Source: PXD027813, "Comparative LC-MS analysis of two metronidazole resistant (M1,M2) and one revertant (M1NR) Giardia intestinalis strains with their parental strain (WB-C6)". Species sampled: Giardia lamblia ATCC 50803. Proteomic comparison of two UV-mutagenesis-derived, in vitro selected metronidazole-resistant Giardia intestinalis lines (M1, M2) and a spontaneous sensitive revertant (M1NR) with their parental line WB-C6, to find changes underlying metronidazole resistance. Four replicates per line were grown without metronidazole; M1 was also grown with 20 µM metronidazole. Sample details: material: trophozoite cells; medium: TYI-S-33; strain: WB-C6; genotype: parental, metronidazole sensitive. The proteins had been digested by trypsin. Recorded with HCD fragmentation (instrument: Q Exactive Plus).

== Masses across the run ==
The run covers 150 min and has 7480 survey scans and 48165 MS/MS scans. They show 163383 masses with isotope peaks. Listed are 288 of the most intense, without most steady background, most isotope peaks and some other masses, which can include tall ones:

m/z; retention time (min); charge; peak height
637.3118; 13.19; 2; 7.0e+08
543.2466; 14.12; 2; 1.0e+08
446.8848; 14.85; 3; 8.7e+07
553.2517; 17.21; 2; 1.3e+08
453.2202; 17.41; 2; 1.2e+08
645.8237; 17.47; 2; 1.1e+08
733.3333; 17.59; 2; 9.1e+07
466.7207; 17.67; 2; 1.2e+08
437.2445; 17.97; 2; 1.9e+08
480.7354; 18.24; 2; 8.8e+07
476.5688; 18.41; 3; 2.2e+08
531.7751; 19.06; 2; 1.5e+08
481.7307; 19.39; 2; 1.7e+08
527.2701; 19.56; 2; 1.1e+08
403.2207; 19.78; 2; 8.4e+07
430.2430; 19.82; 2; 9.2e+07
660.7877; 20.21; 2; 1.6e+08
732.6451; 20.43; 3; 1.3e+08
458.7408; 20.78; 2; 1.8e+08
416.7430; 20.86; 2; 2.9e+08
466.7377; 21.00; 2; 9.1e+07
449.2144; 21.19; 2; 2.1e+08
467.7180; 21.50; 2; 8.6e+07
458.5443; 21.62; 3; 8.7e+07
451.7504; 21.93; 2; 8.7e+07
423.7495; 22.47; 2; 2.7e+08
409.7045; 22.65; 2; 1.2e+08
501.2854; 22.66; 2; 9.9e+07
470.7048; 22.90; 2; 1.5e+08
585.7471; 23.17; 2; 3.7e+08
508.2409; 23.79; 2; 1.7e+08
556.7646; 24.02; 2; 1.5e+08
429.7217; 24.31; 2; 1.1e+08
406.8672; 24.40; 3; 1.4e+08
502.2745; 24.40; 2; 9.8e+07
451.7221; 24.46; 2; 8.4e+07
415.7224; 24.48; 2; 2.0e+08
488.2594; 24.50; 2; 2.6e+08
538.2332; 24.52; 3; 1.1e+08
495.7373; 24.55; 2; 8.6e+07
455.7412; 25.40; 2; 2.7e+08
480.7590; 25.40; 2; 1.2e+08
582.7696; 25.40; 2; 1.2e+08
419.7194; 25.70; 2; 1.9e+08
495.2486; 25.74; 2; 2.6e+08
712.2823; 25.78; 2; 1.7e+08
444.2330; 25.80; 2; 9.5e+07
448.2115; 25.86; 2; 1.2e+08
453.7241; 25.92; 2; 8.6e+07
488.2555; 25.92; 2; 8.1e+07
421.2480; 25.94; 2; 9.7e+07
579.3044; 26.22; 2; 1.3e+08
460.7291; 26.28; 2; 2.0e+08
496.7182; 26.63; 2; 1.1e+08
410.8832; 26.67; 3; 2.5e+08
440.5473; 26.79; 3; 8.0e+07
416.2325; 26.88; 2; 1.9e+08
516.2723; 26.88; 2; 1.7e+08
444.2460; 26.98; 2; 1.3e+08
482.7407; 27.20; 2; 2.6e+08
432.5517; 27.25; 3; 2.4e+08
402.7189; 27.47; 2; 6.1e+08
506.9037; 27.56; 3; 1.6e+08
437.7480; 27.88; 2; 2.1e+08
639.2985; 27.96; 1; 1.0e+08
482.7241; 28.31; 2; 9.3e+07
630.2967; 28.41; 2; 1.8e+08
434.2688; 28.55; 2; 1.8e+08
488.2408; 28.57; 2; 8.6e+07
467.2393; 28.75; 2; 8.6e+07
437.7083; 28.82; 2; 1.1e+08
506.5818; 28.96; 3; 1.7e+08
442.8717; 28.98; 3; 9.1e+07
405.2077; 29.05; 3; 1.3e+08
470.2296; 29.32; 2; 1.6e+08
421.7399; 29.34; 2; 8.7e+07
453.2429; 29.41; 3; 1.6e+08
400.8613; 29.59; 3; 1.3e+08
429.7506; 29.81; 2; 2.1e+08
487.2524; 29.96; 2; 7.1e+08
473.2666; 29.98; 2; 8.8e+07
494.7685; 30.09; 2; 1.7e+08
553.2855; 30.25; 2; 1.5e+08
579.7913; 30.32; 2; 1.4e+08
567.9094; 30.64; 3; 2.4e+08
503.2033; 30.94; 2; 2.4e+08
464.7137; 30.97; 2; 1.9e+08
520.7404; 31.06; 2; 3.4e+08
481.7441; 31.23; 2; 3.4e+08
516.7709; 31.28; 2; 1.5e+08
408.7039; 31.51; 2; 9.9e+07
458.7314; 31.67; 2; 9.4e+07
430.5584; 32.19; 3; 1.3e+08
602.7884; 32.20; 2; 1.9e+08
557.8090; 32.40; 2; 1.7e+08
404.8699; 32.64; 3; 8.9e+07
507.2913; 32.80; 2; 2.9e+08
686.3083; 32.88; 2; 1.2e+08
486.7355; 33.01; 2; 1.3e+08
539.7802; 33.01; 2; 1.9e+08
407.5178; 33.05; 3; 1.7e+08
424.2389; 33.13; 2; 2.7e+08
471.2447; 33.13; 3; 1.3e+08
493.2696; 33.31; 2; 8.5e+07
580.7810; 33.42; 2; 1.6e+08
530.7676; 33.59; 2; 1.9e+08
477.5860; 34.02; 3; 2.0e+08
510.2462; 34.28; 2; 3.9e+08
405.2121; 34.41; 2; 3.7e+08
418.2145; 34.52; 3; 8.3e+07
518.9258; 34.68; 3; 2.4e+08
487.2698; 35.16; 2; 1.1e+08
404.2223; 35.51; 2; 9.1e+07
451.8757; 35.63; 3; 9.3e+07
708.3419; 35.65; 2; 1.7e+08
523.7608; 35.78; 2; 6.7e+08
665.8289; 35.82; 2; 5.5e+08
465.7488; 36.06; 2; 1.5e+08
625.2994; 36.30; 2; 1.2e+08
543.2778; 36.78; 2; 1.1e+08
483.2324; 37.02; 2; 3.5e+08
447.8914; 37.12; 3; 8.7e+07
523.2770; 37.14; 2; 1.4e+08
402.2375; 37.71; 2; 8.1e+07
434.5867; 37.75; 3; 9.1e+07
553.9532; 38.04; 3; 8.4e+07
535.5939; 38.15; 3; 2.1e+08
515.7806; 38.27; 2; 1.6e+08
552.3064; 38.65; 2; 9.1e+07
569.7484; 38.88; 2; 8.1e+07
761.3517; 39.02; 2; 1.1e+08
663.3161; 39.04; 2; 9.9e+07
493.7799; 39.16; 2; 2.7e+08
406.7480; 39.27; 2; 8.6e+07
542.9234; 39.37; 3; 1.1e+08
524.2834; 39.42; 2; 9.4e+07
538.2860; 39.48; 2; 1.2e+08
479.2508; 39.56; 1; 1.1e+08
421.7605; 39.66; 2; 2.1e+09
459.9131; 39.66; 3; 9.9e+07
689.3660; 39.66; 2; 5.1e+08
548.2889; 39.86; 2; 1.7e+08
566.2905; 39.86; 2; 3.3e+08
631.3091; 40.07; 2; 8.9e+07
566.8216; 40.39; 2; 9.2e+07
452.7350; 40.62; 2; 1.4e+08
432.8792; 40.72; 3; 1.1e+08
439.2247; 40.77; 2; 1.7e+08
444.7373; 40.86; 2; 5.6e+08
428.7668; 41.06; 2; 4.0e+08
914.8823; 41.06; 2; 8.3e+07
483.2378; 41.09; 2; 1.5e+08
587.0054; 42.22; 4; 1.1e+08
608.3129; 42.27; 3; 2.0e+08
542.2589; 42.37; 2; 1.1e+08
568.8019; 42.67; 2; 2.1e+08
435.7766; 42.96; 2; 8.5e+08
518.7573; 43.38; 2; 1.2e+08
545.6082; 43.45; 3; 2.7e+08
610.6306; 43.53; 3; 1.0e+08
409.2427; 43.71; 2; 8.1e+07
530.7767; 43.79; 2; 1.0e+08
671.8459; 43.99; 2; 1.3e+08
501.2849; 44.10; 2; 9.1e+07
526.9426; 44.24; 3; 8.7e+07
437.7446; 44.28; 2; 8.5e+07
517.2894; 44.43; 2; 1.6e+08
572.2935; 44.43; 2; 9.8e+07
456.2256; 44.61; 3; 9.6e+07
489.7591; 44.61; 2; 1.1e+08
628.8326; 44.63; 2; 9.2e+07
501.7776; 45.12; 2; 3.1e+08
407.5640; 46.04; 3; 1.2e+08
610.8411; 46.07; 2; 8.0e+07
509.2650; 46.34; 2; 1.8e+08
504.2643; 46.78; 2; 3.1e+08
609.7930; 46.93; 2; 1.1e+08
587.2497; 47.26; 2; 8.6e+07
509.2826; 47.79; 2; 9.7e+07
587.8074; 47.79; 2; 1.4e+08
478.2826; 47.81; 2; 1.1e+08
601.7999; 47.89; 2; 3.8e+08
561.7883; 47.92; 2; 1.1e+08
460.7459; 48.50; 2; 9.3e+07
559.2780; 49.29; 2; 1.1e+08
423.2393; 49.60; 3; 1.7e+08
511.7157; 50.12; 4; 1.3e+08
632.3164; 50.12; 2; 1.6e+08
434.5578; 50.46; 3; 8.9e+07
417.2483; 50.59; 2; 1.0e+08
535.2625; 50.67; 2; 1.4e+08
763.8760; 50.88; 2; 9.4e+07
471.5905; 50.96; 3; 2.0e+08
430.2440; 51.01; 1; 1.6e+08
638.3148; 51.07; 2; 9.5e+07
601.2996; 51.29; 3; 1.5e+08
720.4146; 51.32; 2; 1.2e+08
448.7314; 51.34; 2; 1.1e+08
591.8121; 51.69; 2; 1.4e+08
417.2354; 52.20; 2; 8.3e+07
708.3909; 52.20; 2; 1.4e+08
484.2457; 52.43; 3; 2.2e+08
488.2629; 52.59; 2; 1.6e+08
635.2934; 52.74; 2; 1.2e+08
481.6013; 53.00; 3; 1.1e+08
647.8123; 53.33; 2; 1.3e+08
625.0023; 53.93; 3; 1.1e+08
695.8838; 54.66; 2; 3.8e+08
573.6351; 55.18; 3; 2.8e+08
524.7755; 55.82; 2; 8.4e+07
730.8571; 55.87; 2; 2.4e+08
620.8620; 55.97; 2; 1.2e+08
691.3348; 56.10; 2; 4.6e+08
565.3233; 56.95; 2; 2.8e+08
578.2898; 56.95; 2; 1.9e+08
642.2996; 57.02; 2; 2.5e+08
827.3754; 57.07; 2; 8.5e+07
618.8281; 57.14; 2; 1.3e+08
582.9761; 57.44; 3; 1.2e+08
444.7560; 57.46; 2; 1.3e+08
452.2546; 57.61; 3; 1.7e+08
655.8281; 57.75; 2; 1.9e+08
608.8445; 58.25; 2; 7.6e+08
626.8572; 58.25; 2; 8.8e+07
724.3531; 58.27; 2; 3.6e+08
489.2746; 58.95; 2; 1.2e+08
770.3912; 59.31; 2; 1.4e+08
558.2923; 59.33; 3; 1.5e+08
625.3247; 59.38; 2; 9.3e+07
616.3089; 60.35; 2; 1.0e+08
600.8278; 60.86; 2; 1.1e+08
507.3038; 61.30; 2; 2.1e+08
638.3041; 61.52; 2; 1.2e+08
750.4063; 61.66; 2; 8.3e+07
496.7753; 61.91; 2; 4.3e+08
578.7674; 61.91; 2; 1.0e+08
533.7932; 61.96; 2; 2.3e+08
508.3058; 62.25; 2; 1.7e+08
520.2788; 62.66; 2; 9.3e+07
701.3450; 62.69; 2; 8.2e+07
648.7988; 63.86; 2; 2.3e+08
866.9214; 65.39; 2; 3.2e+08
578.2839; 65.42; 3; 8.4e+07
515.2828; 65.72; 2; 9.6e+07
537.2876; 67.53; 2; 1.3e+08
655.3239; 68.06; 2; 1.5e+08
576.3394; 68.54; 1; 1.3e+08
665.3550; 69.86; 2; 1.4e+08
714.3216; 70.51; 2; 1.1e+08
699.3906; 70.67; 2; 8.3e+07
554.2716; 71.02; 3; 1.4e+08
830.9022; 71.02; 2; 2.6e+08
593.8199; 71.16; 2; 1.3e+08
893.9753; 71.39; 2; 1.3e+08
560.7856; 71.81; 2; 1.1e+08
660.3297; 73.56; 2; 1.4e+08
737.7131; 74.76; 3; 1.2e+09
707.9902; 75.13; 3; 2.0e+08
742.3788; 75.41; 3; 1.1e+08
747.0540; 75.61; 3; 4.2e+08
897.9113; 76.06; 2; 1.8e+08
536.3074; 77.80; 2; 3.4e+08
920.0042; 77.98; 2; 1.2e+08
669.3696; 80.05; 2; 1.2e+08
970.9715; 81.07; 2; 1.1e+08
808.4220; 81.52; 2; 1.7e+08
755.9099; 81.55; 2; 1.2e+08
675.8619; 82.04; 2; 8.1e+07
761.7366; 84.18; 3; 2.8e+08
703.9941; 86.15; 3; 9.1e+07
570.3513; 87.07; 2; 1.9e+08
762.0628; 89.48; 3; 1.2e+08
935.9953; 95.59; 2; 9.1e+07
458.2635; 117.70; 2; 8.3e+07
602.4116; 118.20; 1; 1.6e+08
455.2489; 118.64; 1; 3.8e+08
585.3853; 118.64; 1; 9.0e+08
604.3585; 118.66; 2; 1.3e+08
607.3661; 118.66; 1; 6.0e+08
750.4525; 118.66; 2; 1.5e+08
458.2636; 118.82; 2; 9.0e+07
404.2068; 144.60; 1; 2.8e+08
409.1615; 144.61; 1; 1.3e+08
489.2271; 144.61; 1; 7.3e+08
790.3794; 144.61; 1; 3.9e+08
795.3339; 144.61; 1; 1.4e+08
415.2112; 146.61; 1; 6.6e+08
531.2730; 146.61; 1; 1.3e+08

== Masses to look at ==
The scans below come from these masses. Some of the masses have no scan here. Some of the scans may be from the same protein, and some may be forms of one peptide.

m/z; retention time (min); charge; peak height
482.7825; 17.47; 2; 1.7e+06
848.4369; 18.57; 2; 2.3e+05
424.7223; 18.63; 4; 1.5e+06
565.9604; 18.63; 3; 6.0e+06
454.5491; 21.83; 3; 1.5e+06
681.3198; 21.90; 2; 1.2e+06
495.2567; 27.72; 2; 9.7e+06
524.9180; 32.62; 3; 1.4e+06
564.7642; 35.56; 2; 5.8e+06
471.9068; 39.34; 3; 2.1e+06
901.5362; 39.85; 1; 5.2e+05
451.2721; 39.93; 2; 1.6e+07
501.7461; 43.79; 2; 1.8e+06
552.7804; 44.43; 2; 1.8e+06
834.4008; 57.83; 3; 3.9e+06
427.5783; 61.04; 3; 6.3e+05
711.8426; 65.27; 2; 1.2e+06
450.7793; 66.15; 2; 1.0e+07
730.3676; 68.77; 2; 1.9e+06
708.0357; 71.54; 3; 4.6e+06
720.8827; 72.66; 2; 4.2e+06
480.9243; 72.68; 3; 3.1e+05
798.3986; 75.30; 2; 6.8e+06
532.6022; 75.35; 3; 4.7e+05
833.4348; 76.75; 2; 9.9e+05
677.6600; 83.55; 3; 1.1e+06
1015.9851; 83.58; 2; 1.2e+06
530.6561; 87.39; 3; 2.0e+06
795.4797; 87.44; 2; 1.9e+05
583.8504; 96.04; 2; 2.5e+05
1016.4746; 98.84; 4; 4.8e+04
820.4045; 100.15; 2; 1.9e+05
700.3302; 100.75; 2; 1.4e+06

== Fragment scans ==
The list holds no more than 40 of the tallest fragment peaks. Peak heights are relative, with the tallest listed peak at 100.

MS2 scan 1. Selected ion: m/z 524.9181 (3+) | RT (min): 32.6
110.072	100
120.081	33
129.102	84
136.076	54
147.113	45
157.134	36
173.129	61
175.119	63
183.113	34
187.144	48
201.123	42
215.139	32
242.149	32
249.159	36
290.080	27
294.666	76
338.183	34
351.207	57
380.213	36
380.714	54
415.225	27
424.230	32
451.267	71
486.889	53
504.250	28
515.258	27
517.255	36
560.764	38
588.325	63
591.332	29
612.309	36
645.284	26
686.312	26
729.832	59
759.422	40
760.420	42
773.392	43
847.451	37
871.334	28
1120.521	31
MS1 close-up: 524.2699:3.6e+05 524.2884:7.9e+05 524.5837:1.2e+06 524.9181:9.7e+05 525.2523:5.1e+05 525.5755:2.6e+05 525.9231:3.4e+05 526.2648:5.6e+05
Assignments: {"immonium H": 110.072, "y4²⁺": 294.666, "y3": 451.267, "y1": 175.119, "y4": 588.325, "a2": 173.129, "y13²⁺": 729.832, "y5²⁺": 351.207, "immonium Y": 136.076, "y13³⁺": 486.889, "b2": 201.123, "y9²⁺": 560.764, "b2-H2O": 183.113, "y2": 338.183, "y9": 1120.521, "b9": 871.334, "y12²⁺": 686.312}
Rank 1: LSGGHSGC(cam)DIHLYR as its M+1 isotope (99%)

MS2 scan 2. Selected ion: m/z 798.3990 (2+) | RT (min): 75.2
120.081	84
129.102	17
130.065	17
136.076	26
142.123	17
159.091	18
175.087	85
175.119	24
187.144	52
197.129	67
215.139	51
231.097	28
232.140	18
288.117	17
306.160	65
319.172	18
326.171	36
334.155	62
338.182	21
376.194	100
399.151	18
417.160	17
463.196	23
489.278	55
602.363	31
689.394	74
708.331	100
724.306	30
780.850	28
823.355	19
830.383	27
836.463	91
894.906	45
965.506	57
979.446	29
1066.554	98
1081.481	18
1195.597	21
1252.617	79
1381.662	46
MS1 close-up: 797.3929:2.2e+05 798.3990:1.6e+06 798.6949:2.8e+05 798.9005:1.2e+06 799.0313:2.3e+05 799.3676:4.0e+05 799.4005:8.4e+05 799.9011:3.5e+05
Assignments: {"y4": 376.194, "y10": 1066.554, "y8": 836.463, "immonium F": 120.081, "y12": 1252.617, "y7": 689.394, "b2-H2O": 197.129, "y9": 965.506, "y5": 489.278, "a2": 187.144, "b2": 215.139, "y13": 1381.662, "b3-H2O": 326.171, "y6": 602.363, "internal TE": 231.097, "y1": 175.119, "y11": 1195.597, "y3": 319.172, "y2": 232.140, "internal TEGE": 417.160, "internal TEG": 288.117}
Rank 1: LTEGETEFSLLGSGR (99%)

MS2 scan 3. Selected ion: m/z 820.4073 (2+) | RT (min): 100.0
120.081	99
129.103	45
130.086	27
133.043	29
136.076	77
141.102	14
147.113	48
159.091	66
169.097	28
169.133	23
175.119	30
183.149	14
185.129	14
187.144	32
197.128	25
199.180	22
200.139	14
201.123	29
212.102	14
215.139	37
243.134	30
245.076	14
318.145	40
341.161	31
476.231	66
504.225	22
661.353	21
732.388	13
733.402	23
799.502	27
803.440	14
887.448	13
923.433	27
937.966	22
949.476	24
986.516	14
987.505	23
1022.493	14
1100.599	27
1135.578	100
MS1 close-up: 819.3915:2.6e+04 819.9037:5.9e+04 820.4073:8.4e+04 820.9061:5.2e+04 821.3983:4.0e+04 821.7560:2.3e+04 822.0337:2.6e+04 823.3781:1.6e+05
Assignments: {"y10": 1135.578, "immonium F": 120.081, "immonium Y": 136.076, "a4": 476.231, "immonium W": 159.091, "y1": 147.113, "y1-H2O": 129.103, "b3": 318.145, "internal PGW": 341.161, "internal PA": 169.097, "y1-NH3": 130.086, "y8-H2O": 949.476, "b4": 504.225, "internal PA-CO": 141.102}
Rank 1: YPGWPANMESVFLK as its M+1 isotope (35%)

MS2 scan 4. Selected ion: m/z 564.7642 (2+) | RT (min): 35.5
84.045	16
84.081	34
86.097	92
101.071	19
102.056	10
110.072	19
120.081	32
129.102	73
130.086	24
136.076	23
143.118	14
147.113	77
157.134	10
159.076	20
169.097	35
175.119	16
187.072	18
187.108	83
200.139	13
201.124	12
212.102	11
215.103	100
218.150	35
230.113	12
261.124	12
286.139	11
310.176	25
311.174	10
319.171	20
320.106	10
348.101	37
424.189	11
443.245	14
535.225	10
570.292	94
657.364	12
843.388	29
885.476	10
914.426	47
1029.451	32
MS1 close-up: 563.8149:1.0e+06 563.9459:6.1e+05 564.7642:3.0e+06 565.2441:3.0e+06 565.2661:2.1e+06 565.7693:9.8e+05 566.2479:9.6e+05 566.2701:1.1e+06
Assignments: {"b2": 215.103, "y4": 570.292, "a2": 187.108, "y1": 147.113, "y1-H2O": 129.102, "y8": 914.426, "immonium K-NH3": 84.081, "y9": 1029.451, "y7": 843.388, "y2": 310.176, "y1-NH3": 130.086, "immonium Y": 136.076, "internal GT": 159.076, "internal DA": 187.072, "internal PY": 261.124, "internal AGT": 230.113, "b3": 286.139, "internal AGT-H2O": 212.102, "internal PYY": 424.189}
Rank 1: VDAGTDPYYK (99%)

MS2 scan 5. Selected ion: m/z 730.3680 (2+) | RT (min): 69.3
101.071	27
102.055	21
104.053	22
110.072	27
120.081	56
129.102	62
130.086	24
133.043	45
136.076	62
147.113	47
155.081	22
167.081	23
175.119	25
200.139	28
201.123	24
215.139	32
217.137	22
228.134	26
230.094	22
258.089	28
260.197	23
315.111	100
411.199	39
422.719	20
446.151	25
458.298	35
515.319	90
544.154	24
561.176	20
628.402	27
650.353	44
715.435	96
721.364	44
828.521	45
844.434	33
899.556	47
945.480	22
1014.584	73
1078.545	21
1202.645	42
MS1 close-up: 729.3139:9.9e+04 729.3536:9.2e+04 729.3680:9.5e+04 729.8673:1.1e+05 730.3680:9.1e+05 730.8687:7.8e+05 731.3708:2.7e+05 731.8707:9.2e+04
Assignments: {"b3": 315.111, "y7": 715.435, "y5": 515.319, "y10": 1014.584, "y1-H2O": 129.102, "y1": 147.113, "y9": 899.556, "y8": 828.521, "a1": 133.043, "y13²⁺": 650.353, "prec-H2O²⁺": 721.364, "y12": 1202.645, "y4": 458.298, "internal TI": 215.139, "b2": 258.089, "y6": 628.402, "b4": 446.151, "internal IS": 201.123, "y1-NH3": 130.086, "y2": 260.197, "internal PG": 155.081, "immonium M": 104.053, "a2": 230.094, "b5": 561.176}
Rank 1: C(cam)PGMDAISIGPTIK (99%)

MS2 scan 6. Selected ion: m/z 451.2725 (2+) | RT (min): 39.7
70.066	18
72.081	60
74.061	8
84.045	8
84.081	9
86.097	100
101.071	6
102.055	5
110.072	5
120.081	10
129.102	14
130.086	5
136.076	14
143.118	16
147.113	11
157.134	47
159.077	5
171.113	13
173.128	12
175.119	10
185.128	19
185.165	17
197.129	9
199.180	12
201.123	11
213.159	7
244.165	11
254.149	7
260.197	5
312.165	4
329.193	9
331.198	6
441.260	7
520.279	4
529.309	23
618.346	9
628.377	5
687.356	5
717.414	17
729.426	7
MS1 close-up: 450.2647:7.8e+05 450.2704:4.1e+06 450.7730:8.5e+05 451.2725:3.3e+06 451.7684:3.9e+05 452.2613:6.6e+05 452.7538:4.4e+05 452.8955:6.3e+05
Assignments: {"immonium L/I": 86.097, "immonium V": 72.081, "a2": 157.134, "b2": 185.128, "internal IV-CO": 185.165, "y7": 717.414, "y1-H2O": 129.102, "y2-NH3": 201.123, "y1": 147.113, "y6": 618.346, "immonium K-NH3": 84.081, "immonium E-H2O": 84.045, "internal IV": 213.159, "y1-NH3": 130.086, "immonium E": 102.055}
Rank 1: AIVSELAAK (90%)

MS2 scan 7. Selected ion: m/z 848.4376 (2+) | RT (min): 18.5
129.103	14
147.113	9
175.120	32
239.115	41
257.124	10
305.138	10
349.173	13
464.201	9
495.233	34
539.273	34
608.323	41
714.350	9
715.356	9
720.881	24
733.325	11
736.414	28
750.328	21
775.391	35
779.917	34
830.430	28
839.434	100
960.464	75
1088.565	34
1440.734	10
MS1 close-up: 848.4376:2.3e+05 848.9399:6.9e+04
Assignments: {"prec-H2O²⁺": 839.434, "y9": 960.464, "b2": 239.115, "b5": 608.323, "b14²⁺": 775.391, "b4": 495.233, "y10": 1088.565, "y14²⁺": 779.917, "b6": 736.414, "y13-NH3²⁺": 720.881, "y7": 750.328, "y1-H2O": 129.103, "y3": 349.173, "y13-NH3": 1440.734, "internal QQ": 257.124, "y1": 147.113, "y4": 464.201}
Rank 1: HTQQIKPLSQADSDK (99%)

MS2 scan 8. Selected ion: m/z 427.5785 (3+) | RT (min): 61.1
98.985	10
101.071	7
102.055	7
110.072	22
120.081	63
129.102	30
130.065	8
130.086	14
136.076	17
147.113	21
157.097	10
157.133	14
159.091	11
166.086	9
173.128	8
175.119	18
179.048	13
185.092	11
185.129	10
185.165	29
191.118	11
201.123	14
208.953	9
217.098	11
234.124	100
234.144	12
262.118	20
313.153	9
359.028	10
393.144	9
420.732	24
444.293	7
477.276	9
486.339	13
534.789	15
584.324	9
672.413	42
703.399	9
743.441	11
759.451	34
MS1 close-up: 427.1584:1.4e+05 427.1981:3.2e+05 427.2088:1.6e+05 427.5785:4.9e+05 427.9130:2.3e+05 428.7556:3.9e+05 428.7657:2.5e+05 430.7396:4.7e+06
Assignments: {"y1-H2O": 129.102, "a2": 185.165, "y7²⁺": 420.732, "immonium H": 110.072, "y1": 147.113, "y9²⁺": 534.789, "y1-NH3": 130.086, "y2": 234.144, "y10²⁺": 584.324, "y8²⁺": 477.276, "y6": 703.399, "immonium E": 102.055}
Rank 1: LVDLHELNISK (99%)

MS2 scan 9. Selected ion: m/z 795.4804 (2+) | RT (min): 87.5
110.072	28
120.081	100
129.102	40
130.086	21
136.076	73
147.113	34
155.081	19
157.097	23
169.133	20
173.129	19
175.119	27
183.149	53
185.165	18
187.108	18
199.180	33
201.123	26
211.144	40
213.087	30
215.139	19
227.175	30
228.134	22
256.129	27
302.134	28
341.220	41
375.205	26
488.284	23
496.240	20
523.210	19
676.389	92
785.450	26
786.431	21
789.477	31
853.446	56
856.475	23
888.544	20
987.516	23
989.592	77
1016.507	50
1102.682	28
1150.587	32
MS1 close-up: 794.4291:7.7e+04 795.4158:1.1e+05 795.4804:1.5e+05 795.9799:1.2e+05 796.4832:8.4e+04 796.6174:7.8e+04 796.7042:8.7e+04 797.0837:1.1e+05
Assignments: {"immonium F": 120.081, "y6": 676.389, "y9": 989.592, "b3": 341.220, "a2": 199.180, "y7": 789.477, "b2": 227.175, "immonium H": 110.072, "y10": 1102.682, "y1": 175.119, "internal LNF": 375.205, "b4": 488.284, "y8": 888.544}
Rank 1: ILNFITVIPHGPIR (99%)

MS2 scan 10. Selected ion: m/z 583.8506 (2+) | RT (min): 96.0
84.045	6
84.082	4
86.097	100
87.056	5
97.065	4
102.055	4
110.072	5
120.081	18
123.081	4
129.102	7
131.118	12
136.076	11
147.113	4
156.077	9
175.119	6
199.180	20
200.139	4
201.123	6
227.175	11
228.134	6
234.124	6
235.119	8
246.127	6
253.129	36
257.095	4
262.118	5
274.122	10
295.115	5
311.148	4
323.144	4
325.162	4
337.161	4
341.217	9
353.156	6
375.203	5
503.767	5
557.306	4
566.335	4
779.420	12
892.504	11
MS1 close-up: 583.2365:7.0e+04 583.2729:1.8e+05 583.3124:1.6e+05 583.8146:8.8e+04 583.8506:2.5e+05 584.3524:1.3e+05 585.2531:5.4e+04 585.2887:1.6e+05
Compared with scan 9, this peptide measures about 423.26 Da lighter. The peaks in common include that scan's b2 and b3. Shifted by that mass: scan 9's y6 to 253.129 (y2 here), y9 to 566.335 (y5 here).
Assignments: {"immonium L/I": 86.097, "y2": 253.129, "a2": 199.180, "immonium F": 120.081, "b2": 227.175, "y1": 156.077, "b3": 341.217, "y2-H2O": 235.119, "internal TV": 201.123, "internal NF-CO": 234.124, "internal LN": 228.134, "internal LNF": 375.203, "immonium H": 110.072, "immonium N": 87.056, "internal NF": 262.118, "y5": 566.335, "internal LN-CO": 200.139}
Rank 1: ILNFITVIPH (98%)

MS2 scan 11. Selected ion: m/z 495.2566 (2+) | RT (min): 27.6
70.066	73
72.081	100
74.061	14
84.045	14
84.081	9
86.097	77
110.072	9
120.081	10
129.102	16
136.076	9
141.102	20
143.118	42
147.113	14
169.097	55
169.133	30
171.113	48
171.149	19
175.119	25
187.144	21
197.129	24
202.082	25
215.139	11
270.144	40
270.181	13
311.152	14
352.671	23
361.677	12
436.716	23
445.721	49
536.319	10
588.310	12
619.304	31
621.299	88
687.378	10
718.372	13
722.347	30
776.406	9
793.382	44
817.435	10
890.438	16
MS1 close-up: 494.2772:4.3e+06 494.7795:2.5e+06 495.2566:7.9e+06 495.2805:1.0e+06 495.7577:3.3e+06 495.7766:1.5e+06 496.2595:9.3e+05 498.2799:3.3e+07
Assignments: {"immonium V": 72.081, "y5": 621.299, "immonium P": 70.066, "internal PA": 169.097, "y8²⁺": 445.721, "y7": 793.382, "internal PAT": 270.144, "a2": 169.133, "y6": 722.347, "y1": 175.119, "b2": 197.129, "y8-H2O²⁺": 436.716, "y6-H2O²⁺": 352.671, "internal PA-CO": 141.102, "y8": 890.438, "immonium T": 74.061, "immonium E-H2O": 84.045, "y5²⁺": 311.152, "y6²⁺": 361.677, "immonium Y": 136.076}
Rank 1: VPATPGYER (99%)

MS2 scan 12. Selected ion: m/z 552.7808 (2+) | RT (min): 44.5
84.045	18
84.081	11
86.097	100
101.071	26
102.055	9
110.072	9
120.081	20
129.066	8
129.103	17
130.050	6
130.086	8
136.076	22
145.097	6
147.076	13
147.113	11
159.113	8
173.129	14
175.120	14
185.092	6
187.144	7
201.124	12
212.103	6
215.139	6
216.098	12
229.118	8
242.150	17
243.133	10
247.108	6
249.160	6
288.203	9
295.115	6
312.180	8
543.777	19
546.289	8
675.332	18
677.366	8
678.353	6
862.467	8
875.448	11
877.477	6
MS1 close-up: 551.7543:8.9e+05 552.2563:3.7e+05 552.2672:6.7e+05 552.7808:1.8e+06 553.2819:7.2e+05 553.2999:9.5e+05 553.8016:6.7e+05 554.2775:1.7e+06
Assignments: {"immonium L/I": 86.097, "a1": 101.071, "prec-H2O²⁺": 543.777, "immonium E-H2O": 84.045, "y5": 675.332, "internal SI-CO": 173.129, "y1": 175.120, "internal SI": 201.124, "y7": 875.448, "internal IE": 243.133, "y2": 288.203, "immonium E": 102.055, "y4": 546.289, "b2-H2O": 212.103, "internal IE-CO": 215.139}
Rank 1: QTSIEEELR (99%)

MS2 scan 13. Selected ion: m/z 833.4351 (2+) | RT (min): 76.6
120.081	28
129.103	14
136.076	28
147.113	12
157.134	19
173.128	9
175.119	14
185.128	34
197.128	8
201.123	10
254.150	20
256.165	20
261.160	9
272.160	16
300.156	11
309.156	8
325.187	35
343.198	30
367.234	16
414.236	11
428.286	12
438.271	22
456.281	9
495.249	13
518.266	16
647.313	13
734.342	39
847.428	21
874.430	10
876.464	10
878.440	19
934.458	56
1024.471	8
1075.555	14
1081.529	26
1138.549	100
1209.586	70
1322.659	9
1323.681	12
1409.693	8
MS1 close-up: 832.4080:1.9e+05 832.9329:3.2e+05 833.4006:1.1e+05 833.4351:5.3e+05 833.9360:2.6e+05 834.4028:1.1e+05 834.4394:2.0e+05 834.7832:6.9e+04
Assignments: {"y10": 1138.549, "y11": 1209.586, "y8": 934.458, "y6": 734.342, "b4-H2O": 325.187, "b2": 185.128, "b4": 343.198, "immonium F": 120.081, "y9": 1081.529, "b5-H2O": 438.271, "y7": 847.428, "internal LAS-H2O": 254.150, "b3": 256.165, "a2": 157.134, "y4": 518.266, "internal LAS": 272.160, "y1": 175.119, "y5": 647.313, "a5": 428.286, "internal SL": 201.123, "b5": 456.281, "internal SL-CO": 173.128, "y12": 1322.659, "y13": 1409.693}
Rank 1: ALASLAGFSISEQQSR as its M+1 isotope (99%)

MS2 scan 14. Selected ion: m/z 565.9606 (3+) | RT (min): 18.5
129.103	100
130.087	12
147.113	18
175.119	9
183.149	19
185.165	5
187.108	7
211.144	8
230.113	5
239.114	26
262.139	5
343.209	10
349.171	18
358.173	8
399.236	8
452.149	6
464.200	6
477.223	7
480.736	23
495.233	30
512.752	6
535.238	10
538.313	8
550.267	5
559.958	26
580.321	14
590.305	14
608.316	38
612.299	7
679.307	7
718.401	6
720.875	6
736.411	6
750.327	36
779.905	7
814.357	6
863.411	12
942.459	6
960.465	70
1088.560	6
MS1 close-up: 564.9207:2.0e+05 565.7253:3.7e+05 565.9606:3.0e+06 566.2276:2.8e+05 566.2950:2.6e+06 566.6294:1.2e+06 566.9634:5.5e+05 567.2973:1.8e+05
The same neutral mass as scan 7, in a different charge state and at about the same time. The peaks in common include that scan's b6, y1, y3, y4, y7, y9, y10 and y14²⁺.
Assignments: {"y1-H2O": 129.103, "y9": 960.465, "b5": 608.316, "y7": 750.327, "b4": 495.233, "b2": 239.114, "prec-H2O³⁺": 559.958, "y9²⁺": 480.736, "internal PL-CO": 183.149, "y1": 147.113, "y3": 349.171, "b5-H2O": 590.305, "a5": 580.321, "y8": 863.411, "y1-NH3": 130.087, "y5": 535.238, "internal TQQ": 358.173, "internal PL": 211.144, "y14²⁺": 779.905, "internal PLSQAD": 612.299, "b4-H2O": 477.223, "b6": 736.411, "b6-H2O": 718.401, "y13-NH3²⁺": 720.875, "y9-H2O": 942.459, "y4": 464.200, "y10": 1088.560, "y2": 262.139, "internal TQ": 230.113}
Rank 1: HTQQIKPLSQADSDK (99%)

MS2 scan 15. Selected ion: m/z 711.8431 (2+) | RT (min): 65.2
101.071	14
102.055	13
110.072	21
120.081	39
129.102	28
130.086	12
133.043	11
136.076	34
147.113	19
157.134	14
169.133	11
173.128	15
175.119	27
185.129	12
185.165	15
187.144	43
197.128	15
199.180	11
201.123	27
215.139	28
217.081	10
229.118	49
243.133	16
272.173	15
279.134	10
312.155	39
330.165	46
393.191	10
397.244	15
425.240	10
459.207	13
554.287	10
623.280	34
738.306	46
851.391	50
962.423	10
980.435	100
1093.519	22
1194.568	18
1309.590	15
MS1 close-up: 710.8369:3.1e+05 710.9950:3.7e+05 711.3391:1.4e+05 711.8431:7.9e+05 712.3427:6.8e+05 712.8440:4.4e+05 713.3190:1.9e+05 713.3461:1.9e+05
Assignments: {"y8": 980.435, "y7": 851.391, "b2": 229.118, "y6": 738.306, "b3": 330.165, "internal TI-CO": 187.144, "b3-H2O": 312.155, "y5": 623.280, "internal TI": 215.139, "a2": 201.123, "y1": 175.119, "y9": 1093.519, "y10": 1194.568, "internal IE": 243.133, "internal TI-H2O": 197.128, "y11": 1309.590, "immonium E": 102.055, "internal DTIE": 459.207, "internal DT": 217.081, "b5-H2O": 554.287, "y3": 393.191, "y8-H2O": 962.423, "b4-H2O": 425.240}
Rank 1: IDTIEIDTESMR (99%)

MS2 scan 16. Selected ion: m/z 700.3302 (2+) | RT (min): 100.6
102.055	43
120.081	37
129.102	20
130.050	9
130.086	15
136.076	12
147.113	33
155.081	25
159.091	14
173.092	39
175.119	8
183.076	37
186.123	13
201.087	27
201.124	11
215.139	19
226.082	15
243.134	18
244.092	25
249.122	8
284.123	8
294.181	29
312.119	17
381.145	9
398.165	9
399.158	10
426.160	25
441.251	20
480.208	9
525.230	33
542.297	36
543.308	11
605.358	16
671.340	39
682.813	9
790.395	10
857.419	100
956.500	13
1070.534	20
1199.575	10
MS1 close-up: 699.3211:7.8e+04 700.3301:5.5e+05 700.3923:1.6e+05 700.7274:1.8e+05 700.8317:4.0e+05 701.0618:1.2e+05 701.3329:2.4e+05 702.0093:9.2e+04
Assignments: {"y6": 857.419, "a1": 102.055, "a2": 173.092, "y5": 671.340, "b2-H2O": 183.076, "immonium F": 120.081, "y4": 542.297, "b5-H2O": 525.230, "y1": 147.113, "y2": 294.181, "b2": 201.087, "b4-H2O": 426.160, "internal EN": 244.092, "y1-H2O": 129.102, "y8": 1070.534, "y3": 441.251, "b3-H2O": 312.119, "y1-NH3": 130.086, "internal EN-H2O": 226.082, "immonium W": 159.091, "y9": 1199.575, "internal TF": 249.122}
Rank 1: EAENVWETFFK (99%)

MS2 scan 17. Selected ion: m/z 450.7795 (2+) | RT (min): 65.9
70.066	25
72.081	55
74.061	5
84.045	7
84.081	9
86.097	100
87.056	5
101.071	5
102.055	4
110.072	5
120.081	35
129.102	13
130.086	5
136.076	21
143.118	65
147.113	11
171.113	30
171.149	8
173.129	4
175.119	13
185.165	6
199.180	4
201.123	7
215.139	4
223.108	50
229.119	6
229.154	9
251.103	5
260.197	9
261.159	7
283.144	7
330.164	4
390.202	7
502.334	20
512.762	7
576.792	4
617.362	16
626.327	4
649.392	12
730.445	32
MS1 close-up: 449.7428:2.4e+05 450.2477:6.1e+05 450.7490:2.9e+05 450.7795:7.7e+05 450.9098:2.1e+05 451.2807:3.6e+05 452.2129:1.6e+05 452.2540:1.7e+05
Assignments: {"immonium L/I": 86.097, "a2": 143.118, "immonium V": 72.081, "y6": 730.445, "b2": 171.113, "y4": 502.334, "y5": 617.362, "y1": 175.119, "internal LD-CO": 201.123, "internal LD": 229.119, "immonium T": 74.061, "internal LDT": 330.164, "internal TI": 215.139}
Rank 1: AVLDTILR (95%)

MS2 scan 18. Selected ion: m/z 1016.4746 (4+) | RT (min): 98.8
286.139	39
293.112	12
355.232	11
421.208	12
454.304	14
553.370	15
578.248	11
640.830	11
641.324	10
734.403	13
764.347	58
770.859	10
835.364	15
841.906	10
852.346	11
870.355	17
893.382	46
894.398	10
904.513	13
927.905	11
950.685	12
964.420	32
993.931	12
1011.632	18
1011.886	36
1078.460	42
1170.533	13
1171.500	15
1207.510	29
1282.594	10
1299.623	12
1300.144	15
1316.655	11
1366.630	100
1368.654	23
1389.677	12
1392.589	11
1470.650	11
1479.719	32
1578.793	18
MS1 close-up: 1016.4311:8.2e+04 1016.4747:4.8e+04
Assignments: nothing assigned
Rank 1: no reliable match

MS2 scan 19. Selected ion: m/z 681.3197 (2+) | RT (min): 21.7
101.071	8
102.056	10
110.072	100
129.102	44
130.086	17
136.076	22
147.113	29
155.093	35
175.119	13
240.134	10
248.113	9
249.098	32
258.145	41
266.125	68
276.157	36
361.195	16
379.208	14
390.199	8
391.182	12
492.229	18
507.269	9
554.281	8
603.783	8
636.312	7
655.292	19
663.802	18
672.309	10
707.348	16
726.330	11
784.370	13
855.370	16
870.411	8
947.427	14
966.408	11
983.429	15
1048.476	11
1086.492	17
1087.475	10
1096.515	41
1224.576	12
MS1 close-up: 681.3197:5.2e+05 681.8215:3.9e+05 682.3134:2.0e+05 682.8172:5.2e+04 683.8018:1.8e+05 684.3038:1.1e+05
Assignments: {"immonium H": 110.072, "b2": 266.125, "y1-H2O": 129.102, "y9": 1096.515, "y2-H2O": 258.145, "y2": 276.157, "b2-NH3": 249.098, "y1": 147.113, "immonium Y": 136.076, "y5": 655.292, "y4": 492.229, "y1-NH3": 130.086, "b9": 1086.492, "b6": 707.348, "b3-H2O": 361.195, "y7": 855.370, "y8": 983.429, "b3": 379.208, "y10": 1224.576, "y3": 391.182, "y6": 726.330, "y8-NH3": 966.408, "prec-H2O²⁺": 672.309, "immonium E": 102.056, "b4": 507.269, "b2-H2O": 248.113, "b7": 870.411, "y10-H2O²⁺": 603.783, "immonium Q": 101.071, "b5": 636.312}
Rank 1: HQIQEAYTDEK (99%)

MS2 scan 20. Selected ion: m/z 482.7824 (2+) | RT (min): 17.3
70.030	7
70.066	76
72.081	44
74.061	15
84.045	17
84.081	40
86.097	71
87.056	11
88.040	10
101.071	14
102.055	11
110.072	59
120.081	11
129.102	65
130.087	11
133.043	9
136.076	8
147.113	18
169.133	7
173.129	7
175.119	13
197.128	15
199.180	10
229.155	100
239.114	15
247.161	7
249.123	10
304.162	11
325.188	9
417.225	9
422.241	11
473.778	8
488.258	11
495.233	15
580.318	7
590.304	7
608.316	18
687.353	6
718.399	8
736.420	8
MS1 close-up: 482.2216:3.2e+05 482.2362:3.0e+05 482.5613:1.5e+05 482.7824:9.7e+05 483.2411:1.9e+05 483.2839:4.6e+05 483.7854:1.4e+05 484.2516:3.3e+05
Compared with scan 14, this peptide measures about 731.31 Da lighter. The peaks in common include scan 14's b2, b4, b5 and b6. Moved by the same mass: that scan's y9 to 229.155 (y2 here).
Assignments: {"y2": 229.155, "immonium P": 70.066, "immonium L/I": 86.097, "immonium H": 110.072, "immonium K-NH3": 84.081, "b5": 608.316, "immonium Q-NH3": 84.045, "immonium T": 74.061, "b4": 495.233, "b2": 239.114, "immonium Q": 101.071, "prec-H2O²⁺": 473.778, "b6-H2O": 718.399, "b6": 736.420, "b5-H2O": 590.304, "a5": 580.318}
Rank 1: HTQQIKPL (95%)

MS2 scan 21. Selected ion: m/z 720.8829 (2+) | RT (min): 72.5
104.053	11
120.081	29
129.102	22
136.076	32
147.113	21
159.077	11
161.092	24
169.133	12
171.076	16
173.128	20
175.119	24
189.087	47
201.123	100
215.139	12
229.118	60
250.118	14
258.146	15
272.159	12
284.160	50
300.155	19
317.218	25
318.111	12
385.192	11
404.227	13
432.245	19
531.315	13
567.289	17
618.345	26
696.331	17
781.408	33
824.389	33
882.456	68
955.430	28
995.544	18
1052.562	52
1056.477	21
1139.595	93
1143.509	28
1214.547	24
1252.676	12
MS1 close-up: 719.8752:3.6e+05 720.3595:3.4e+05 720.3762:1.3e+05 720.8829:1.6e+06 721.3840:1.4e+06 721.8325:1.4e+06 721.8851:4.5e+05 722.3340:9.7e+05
Assignments: {"internal SI": 201.123, "y11": 1139.595, "y8": 882.456, "y10": 1052.562, "b3-H2O": 284.160, "b2": 189.087, "y7": 781.408, "immonium Y": 136.076, "y6": 618.345, "y3": 317.218, "a2": 161.092, "y1-H2O": 129.102, "y1": 147.113, "internal SI-CO": 173.128, "y4": 432.245, "y9": 995.544, "b2-H2O": 171.076, "internal ISG": 258.146, "y5": 531.315, "internal LT": 215.139, "internal GLT": 272.159, "y12": 1252.676}
Rank 1: TSISGLTYSVDGLK (99%)

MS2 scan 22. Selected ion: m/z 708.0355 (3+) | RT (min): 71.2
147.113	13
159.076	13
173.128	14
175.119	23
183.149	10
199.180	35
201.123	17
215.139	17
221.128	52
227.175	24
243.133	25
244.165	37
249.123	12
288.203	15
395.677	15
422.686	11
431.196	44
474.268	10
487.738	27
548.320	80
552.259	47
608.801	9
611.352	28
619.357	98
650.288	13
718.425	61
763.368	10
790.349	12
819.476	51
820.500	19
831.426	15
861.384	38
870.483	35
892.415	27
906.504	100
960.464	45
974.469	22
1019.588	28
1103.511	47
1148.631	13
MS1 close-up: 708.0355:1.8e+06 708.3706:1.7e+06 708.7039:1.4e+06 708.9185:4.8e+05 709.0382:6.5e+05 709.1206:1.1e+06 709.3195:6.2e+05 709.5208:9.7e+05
Assignments: {"y8": 906.504, "y5": 619.357, "y4": 548.320, "y6": 718.425, "y7": 819.476, "b10²⁺": 552.259, "b10": 1103.511, "b8²⁺": 431.196, "b8": 861.384, "y9": 1019.588, "b9²⁺": 487.738, "internal LE": 243.133, "y1": 175.119, "b9": 974.469, "internal IS": 201.123, "internal LE-CO": 215.139, "b7²⁺": 395.677, "internal IS-CO": 173.128, "y10": 1148.631, "b7": 790.349, "b8-NH3²⁺": 422.686, "b11²⁺": 608.801}
Rank 1: NPHSPQEALEISTVAPIYR (99%)

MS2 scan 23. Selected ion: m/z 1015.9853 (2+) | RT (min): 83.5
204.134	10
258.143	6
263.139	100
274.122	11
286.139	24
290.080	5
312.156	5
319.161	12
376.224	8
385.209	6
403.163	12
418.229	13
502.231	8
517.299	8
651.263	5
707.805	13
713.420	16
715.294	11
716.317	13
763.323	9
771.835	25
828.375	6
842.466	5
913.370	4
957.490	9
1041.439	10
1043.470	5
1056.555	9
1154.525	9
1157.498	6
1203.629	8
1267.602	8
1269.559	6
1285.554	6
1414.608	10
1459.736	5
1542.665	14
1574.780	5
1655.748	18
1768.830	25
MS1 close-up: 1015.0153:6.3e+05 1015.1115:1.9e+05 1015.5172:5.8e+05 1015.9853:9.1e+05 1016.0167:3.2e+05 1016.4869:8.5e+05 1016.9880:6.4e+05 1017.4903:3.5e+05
Assignments: {"y2": 263.139, "b15": 1768.830, "b13²⁺": 771.835, "b14": 1655.748, "b13": 1542.665, "b12²⁺": 707.805, "b3": 403.163, "b2": 274.122, "b12": 1414.608, "b13-NH3²⁺": 763.323, "b4": 502.231, "y3": 376.224, "b14²⁺": 828.375, "b10": 1157.498, "b11": 1285.554, "internal C(cam)E": 290.080, "b9": 1043.470}
Rank 1: IC(cam)EVPHGSYNQEQIIPF (99%)

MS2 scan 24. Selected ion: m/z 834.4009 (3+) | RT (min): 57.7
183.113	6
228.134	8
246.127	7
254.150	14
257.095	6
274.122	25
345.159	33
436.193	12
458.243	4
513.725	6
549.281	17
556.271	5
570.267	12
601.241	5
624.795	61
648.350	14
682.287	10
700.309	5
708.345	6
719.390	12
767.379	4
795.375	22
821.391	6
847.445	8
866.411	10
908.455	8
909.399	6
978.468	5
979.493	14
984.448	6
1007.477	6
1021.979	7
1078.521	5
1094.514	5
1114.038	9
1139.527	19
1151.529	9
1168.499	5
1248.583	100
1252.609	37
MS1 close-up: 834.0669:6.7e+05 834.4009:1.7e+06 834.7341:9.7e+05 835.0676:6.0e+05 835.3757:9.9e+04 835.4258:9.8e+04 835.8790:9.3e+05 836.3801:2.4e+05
Assignments: {"y11": 1248.583, "y11²⁺": 624.795, "b13": 1252.609, "b3": 345.159, "b2": 274.122, "b12": 1139.527, "y4": 549.281, "y5": 648.350, "y6": 719.390, "b12²⁺": 570.267, "y3": 436.193, "y10": 1151.529, "y22²⁺": 1114.038, "y7": 847.445, "y20²⁺": 1021.979, "a2": 246.127, "y8": 1007.477, "y13-NH3²⁺": 708.345, "internal PGSC(cam)QA": 601.241, "y9": 1094.514, "y21²⁺": 1078.521, "y19²⁺": 978.468, "b4": 458.243}
Rank 1: LC(cam)ALSGGSAHNAIPGSC(cam)QAVITC(cam)R as its M+1 isotope (99%)

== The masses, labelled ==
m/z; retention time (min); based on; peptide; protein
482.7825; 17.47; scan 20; HTQQIKPL; Aminoacyl-histidine dipeptidase (A8BS90)
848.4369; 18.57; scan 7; HTQQIKPLSQADSDK; Aminoacyl-histidine dipeptidase (A8BS90)
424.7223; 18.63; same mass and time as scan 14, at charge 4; HTQQIKPLSQADSDK; Aminoacyl-histidine dipeptidase (A8BS90)
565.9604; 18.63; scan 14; HTQQIKPLSQADSDK; Aminoacyl-histidine dipeptidase (A8BS90)
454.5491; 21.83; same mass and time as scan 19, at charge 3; HQIQEAYTDEK; Flagellar C1a complex subunit C1a-32 (A8BQY8)
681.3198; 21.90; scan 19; HQIQEAYTDEK; Flagellar C1a complex subunit C1a-32 (A8BQY8)
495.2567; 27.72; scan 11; VPATPGYER; Aminoacyl-histidine dipeptidase (A8BS90)
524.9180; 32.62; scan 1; LSGGHSGC(cam)DIHLYR as its M+1 isotope; Aminoacyl-histidine dipeptidase (A8BS90)
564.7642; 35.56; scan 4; VDAGTDPYYK; Aminoacyl-histidine dipeptidase (A8BS90)
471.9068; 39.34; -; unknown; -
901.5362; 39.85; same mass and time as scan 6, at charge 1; AIVSELAAK; Aminoacyl-histidine dipeptidase (A8BS90)
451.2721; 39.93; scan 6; AIVSELAAK; Aminoacyl-histidine dipeptidase (A8BS90)
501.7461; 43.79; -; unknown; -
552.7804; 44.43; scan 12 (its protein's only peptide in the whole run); QTSIEEELR; Uncharacterized protein (A8BJG6) (rests on one peptide)
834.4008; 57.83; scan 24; LC(cam)ALSGGSAHNAIPGSC(cam)QAVITC(cam)R as its M+1 isotope; Aminoacyl-histidine dipeptidase (A8BS90)
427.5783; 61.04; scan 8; LVDLHELNISK; Flagellar C1a complex subunit C1a-32 (A8BQY8)
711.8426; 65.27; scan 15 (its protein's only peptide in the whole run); IDTIEIDTESMR; Dolichyl-diphosphooligosaccharide--protein glycosyltransferase subunit 1 (A0A644EYV3) (rests on one peptide)
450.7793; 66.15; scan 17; AVLDTILR; Aminoacyl-histidine dipeptidase (A8BS90)
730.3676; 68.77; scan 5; C(cam)PGMDAISIGPTIK; Aminoacyl-histidine dipeptidase (A8BS90)
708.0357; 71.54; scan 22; NPHSPQEALEISTVAPIYR; Aminoacyl-histidine dipeptidase (A8BS90)
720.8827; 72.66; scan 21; TSISGLTYSVDGLK; Aminoacyl-histidine dipeptidase (A8BS90)
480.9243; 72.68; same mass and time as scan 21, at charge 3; TSISGLTYSVDGLK; Aminoacyl-histidine dipeptidase (A8BS90)
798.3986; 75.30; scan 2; LTEGETEFSLLGSGR; Aminoacyl-histidine dipeptidase (A8BS90)
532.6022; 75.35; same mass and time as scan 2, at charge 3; LTEGETEFSLLGSGR; Aminoacyl-histidine dipeptidase (A8BS90)
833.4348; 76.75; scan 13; ALASLAGFSISEQQSR as its M+1 isotope; Aminoacyl-histidine dipeptidase (A8BS90)
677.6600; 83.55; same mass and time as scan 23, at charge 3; IC(cam)EVPHGSYNQEQIIPF; Aminoacyl-histidine dipeptidase (A8BS90)
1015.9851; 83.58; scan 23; IC(cam)EVPHGSYNQEQIIPF; Aminoacyl-histidine dipeptidase (A8BS90)
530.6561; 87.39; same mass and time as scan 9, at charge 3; ILNFITVIPHGPIR; Aminoacyl-histidine dipeptidase (A8BS90)
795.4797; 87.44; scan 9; ILNFITVIPHGPIR; Aminoacyl-histidine dipeptidase (A8BS90)
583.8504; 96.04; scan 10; ILNFITVIPH; Aminoacyl-histidine dipeptidase (A8BS90)
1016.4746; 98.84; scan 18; unknown; -
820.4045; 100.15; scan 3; YPGWPANMESVFLK as its M+1 isotope (only a guess); Aminoacyl-histidine dipeptidase (A8BS90), if the peptide is right
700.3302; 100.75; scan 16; EAENVWETFFK; Aminoacyl-histidine dipeptidase (A8BS90)

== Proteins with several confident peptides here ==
- Scans 1, 2, 4, 5, 6, 7, 9, 10, 11, 13, 14, 16, 17, 20, 21, 22, 23 and 24: 17 peptides of Aminoacyl-histidine dipeptidase (GL50803_008407, A8BS90). These scans cover residues 7-14, 18-45, 55-68, 74-82, 218-227, 233-246, 265-288, 321-349, 369-383, 399-414, 460-492 and 496-504 of its 506 residues. Scan 3 may belong here too.
- Scans 8 and 19: 2 peptides of Flagellar C1a complex subunit C1a-32 (GL50803_0013262, A8BQY8). These scans cover residues 72-82 and 266-276 of its 334 residues.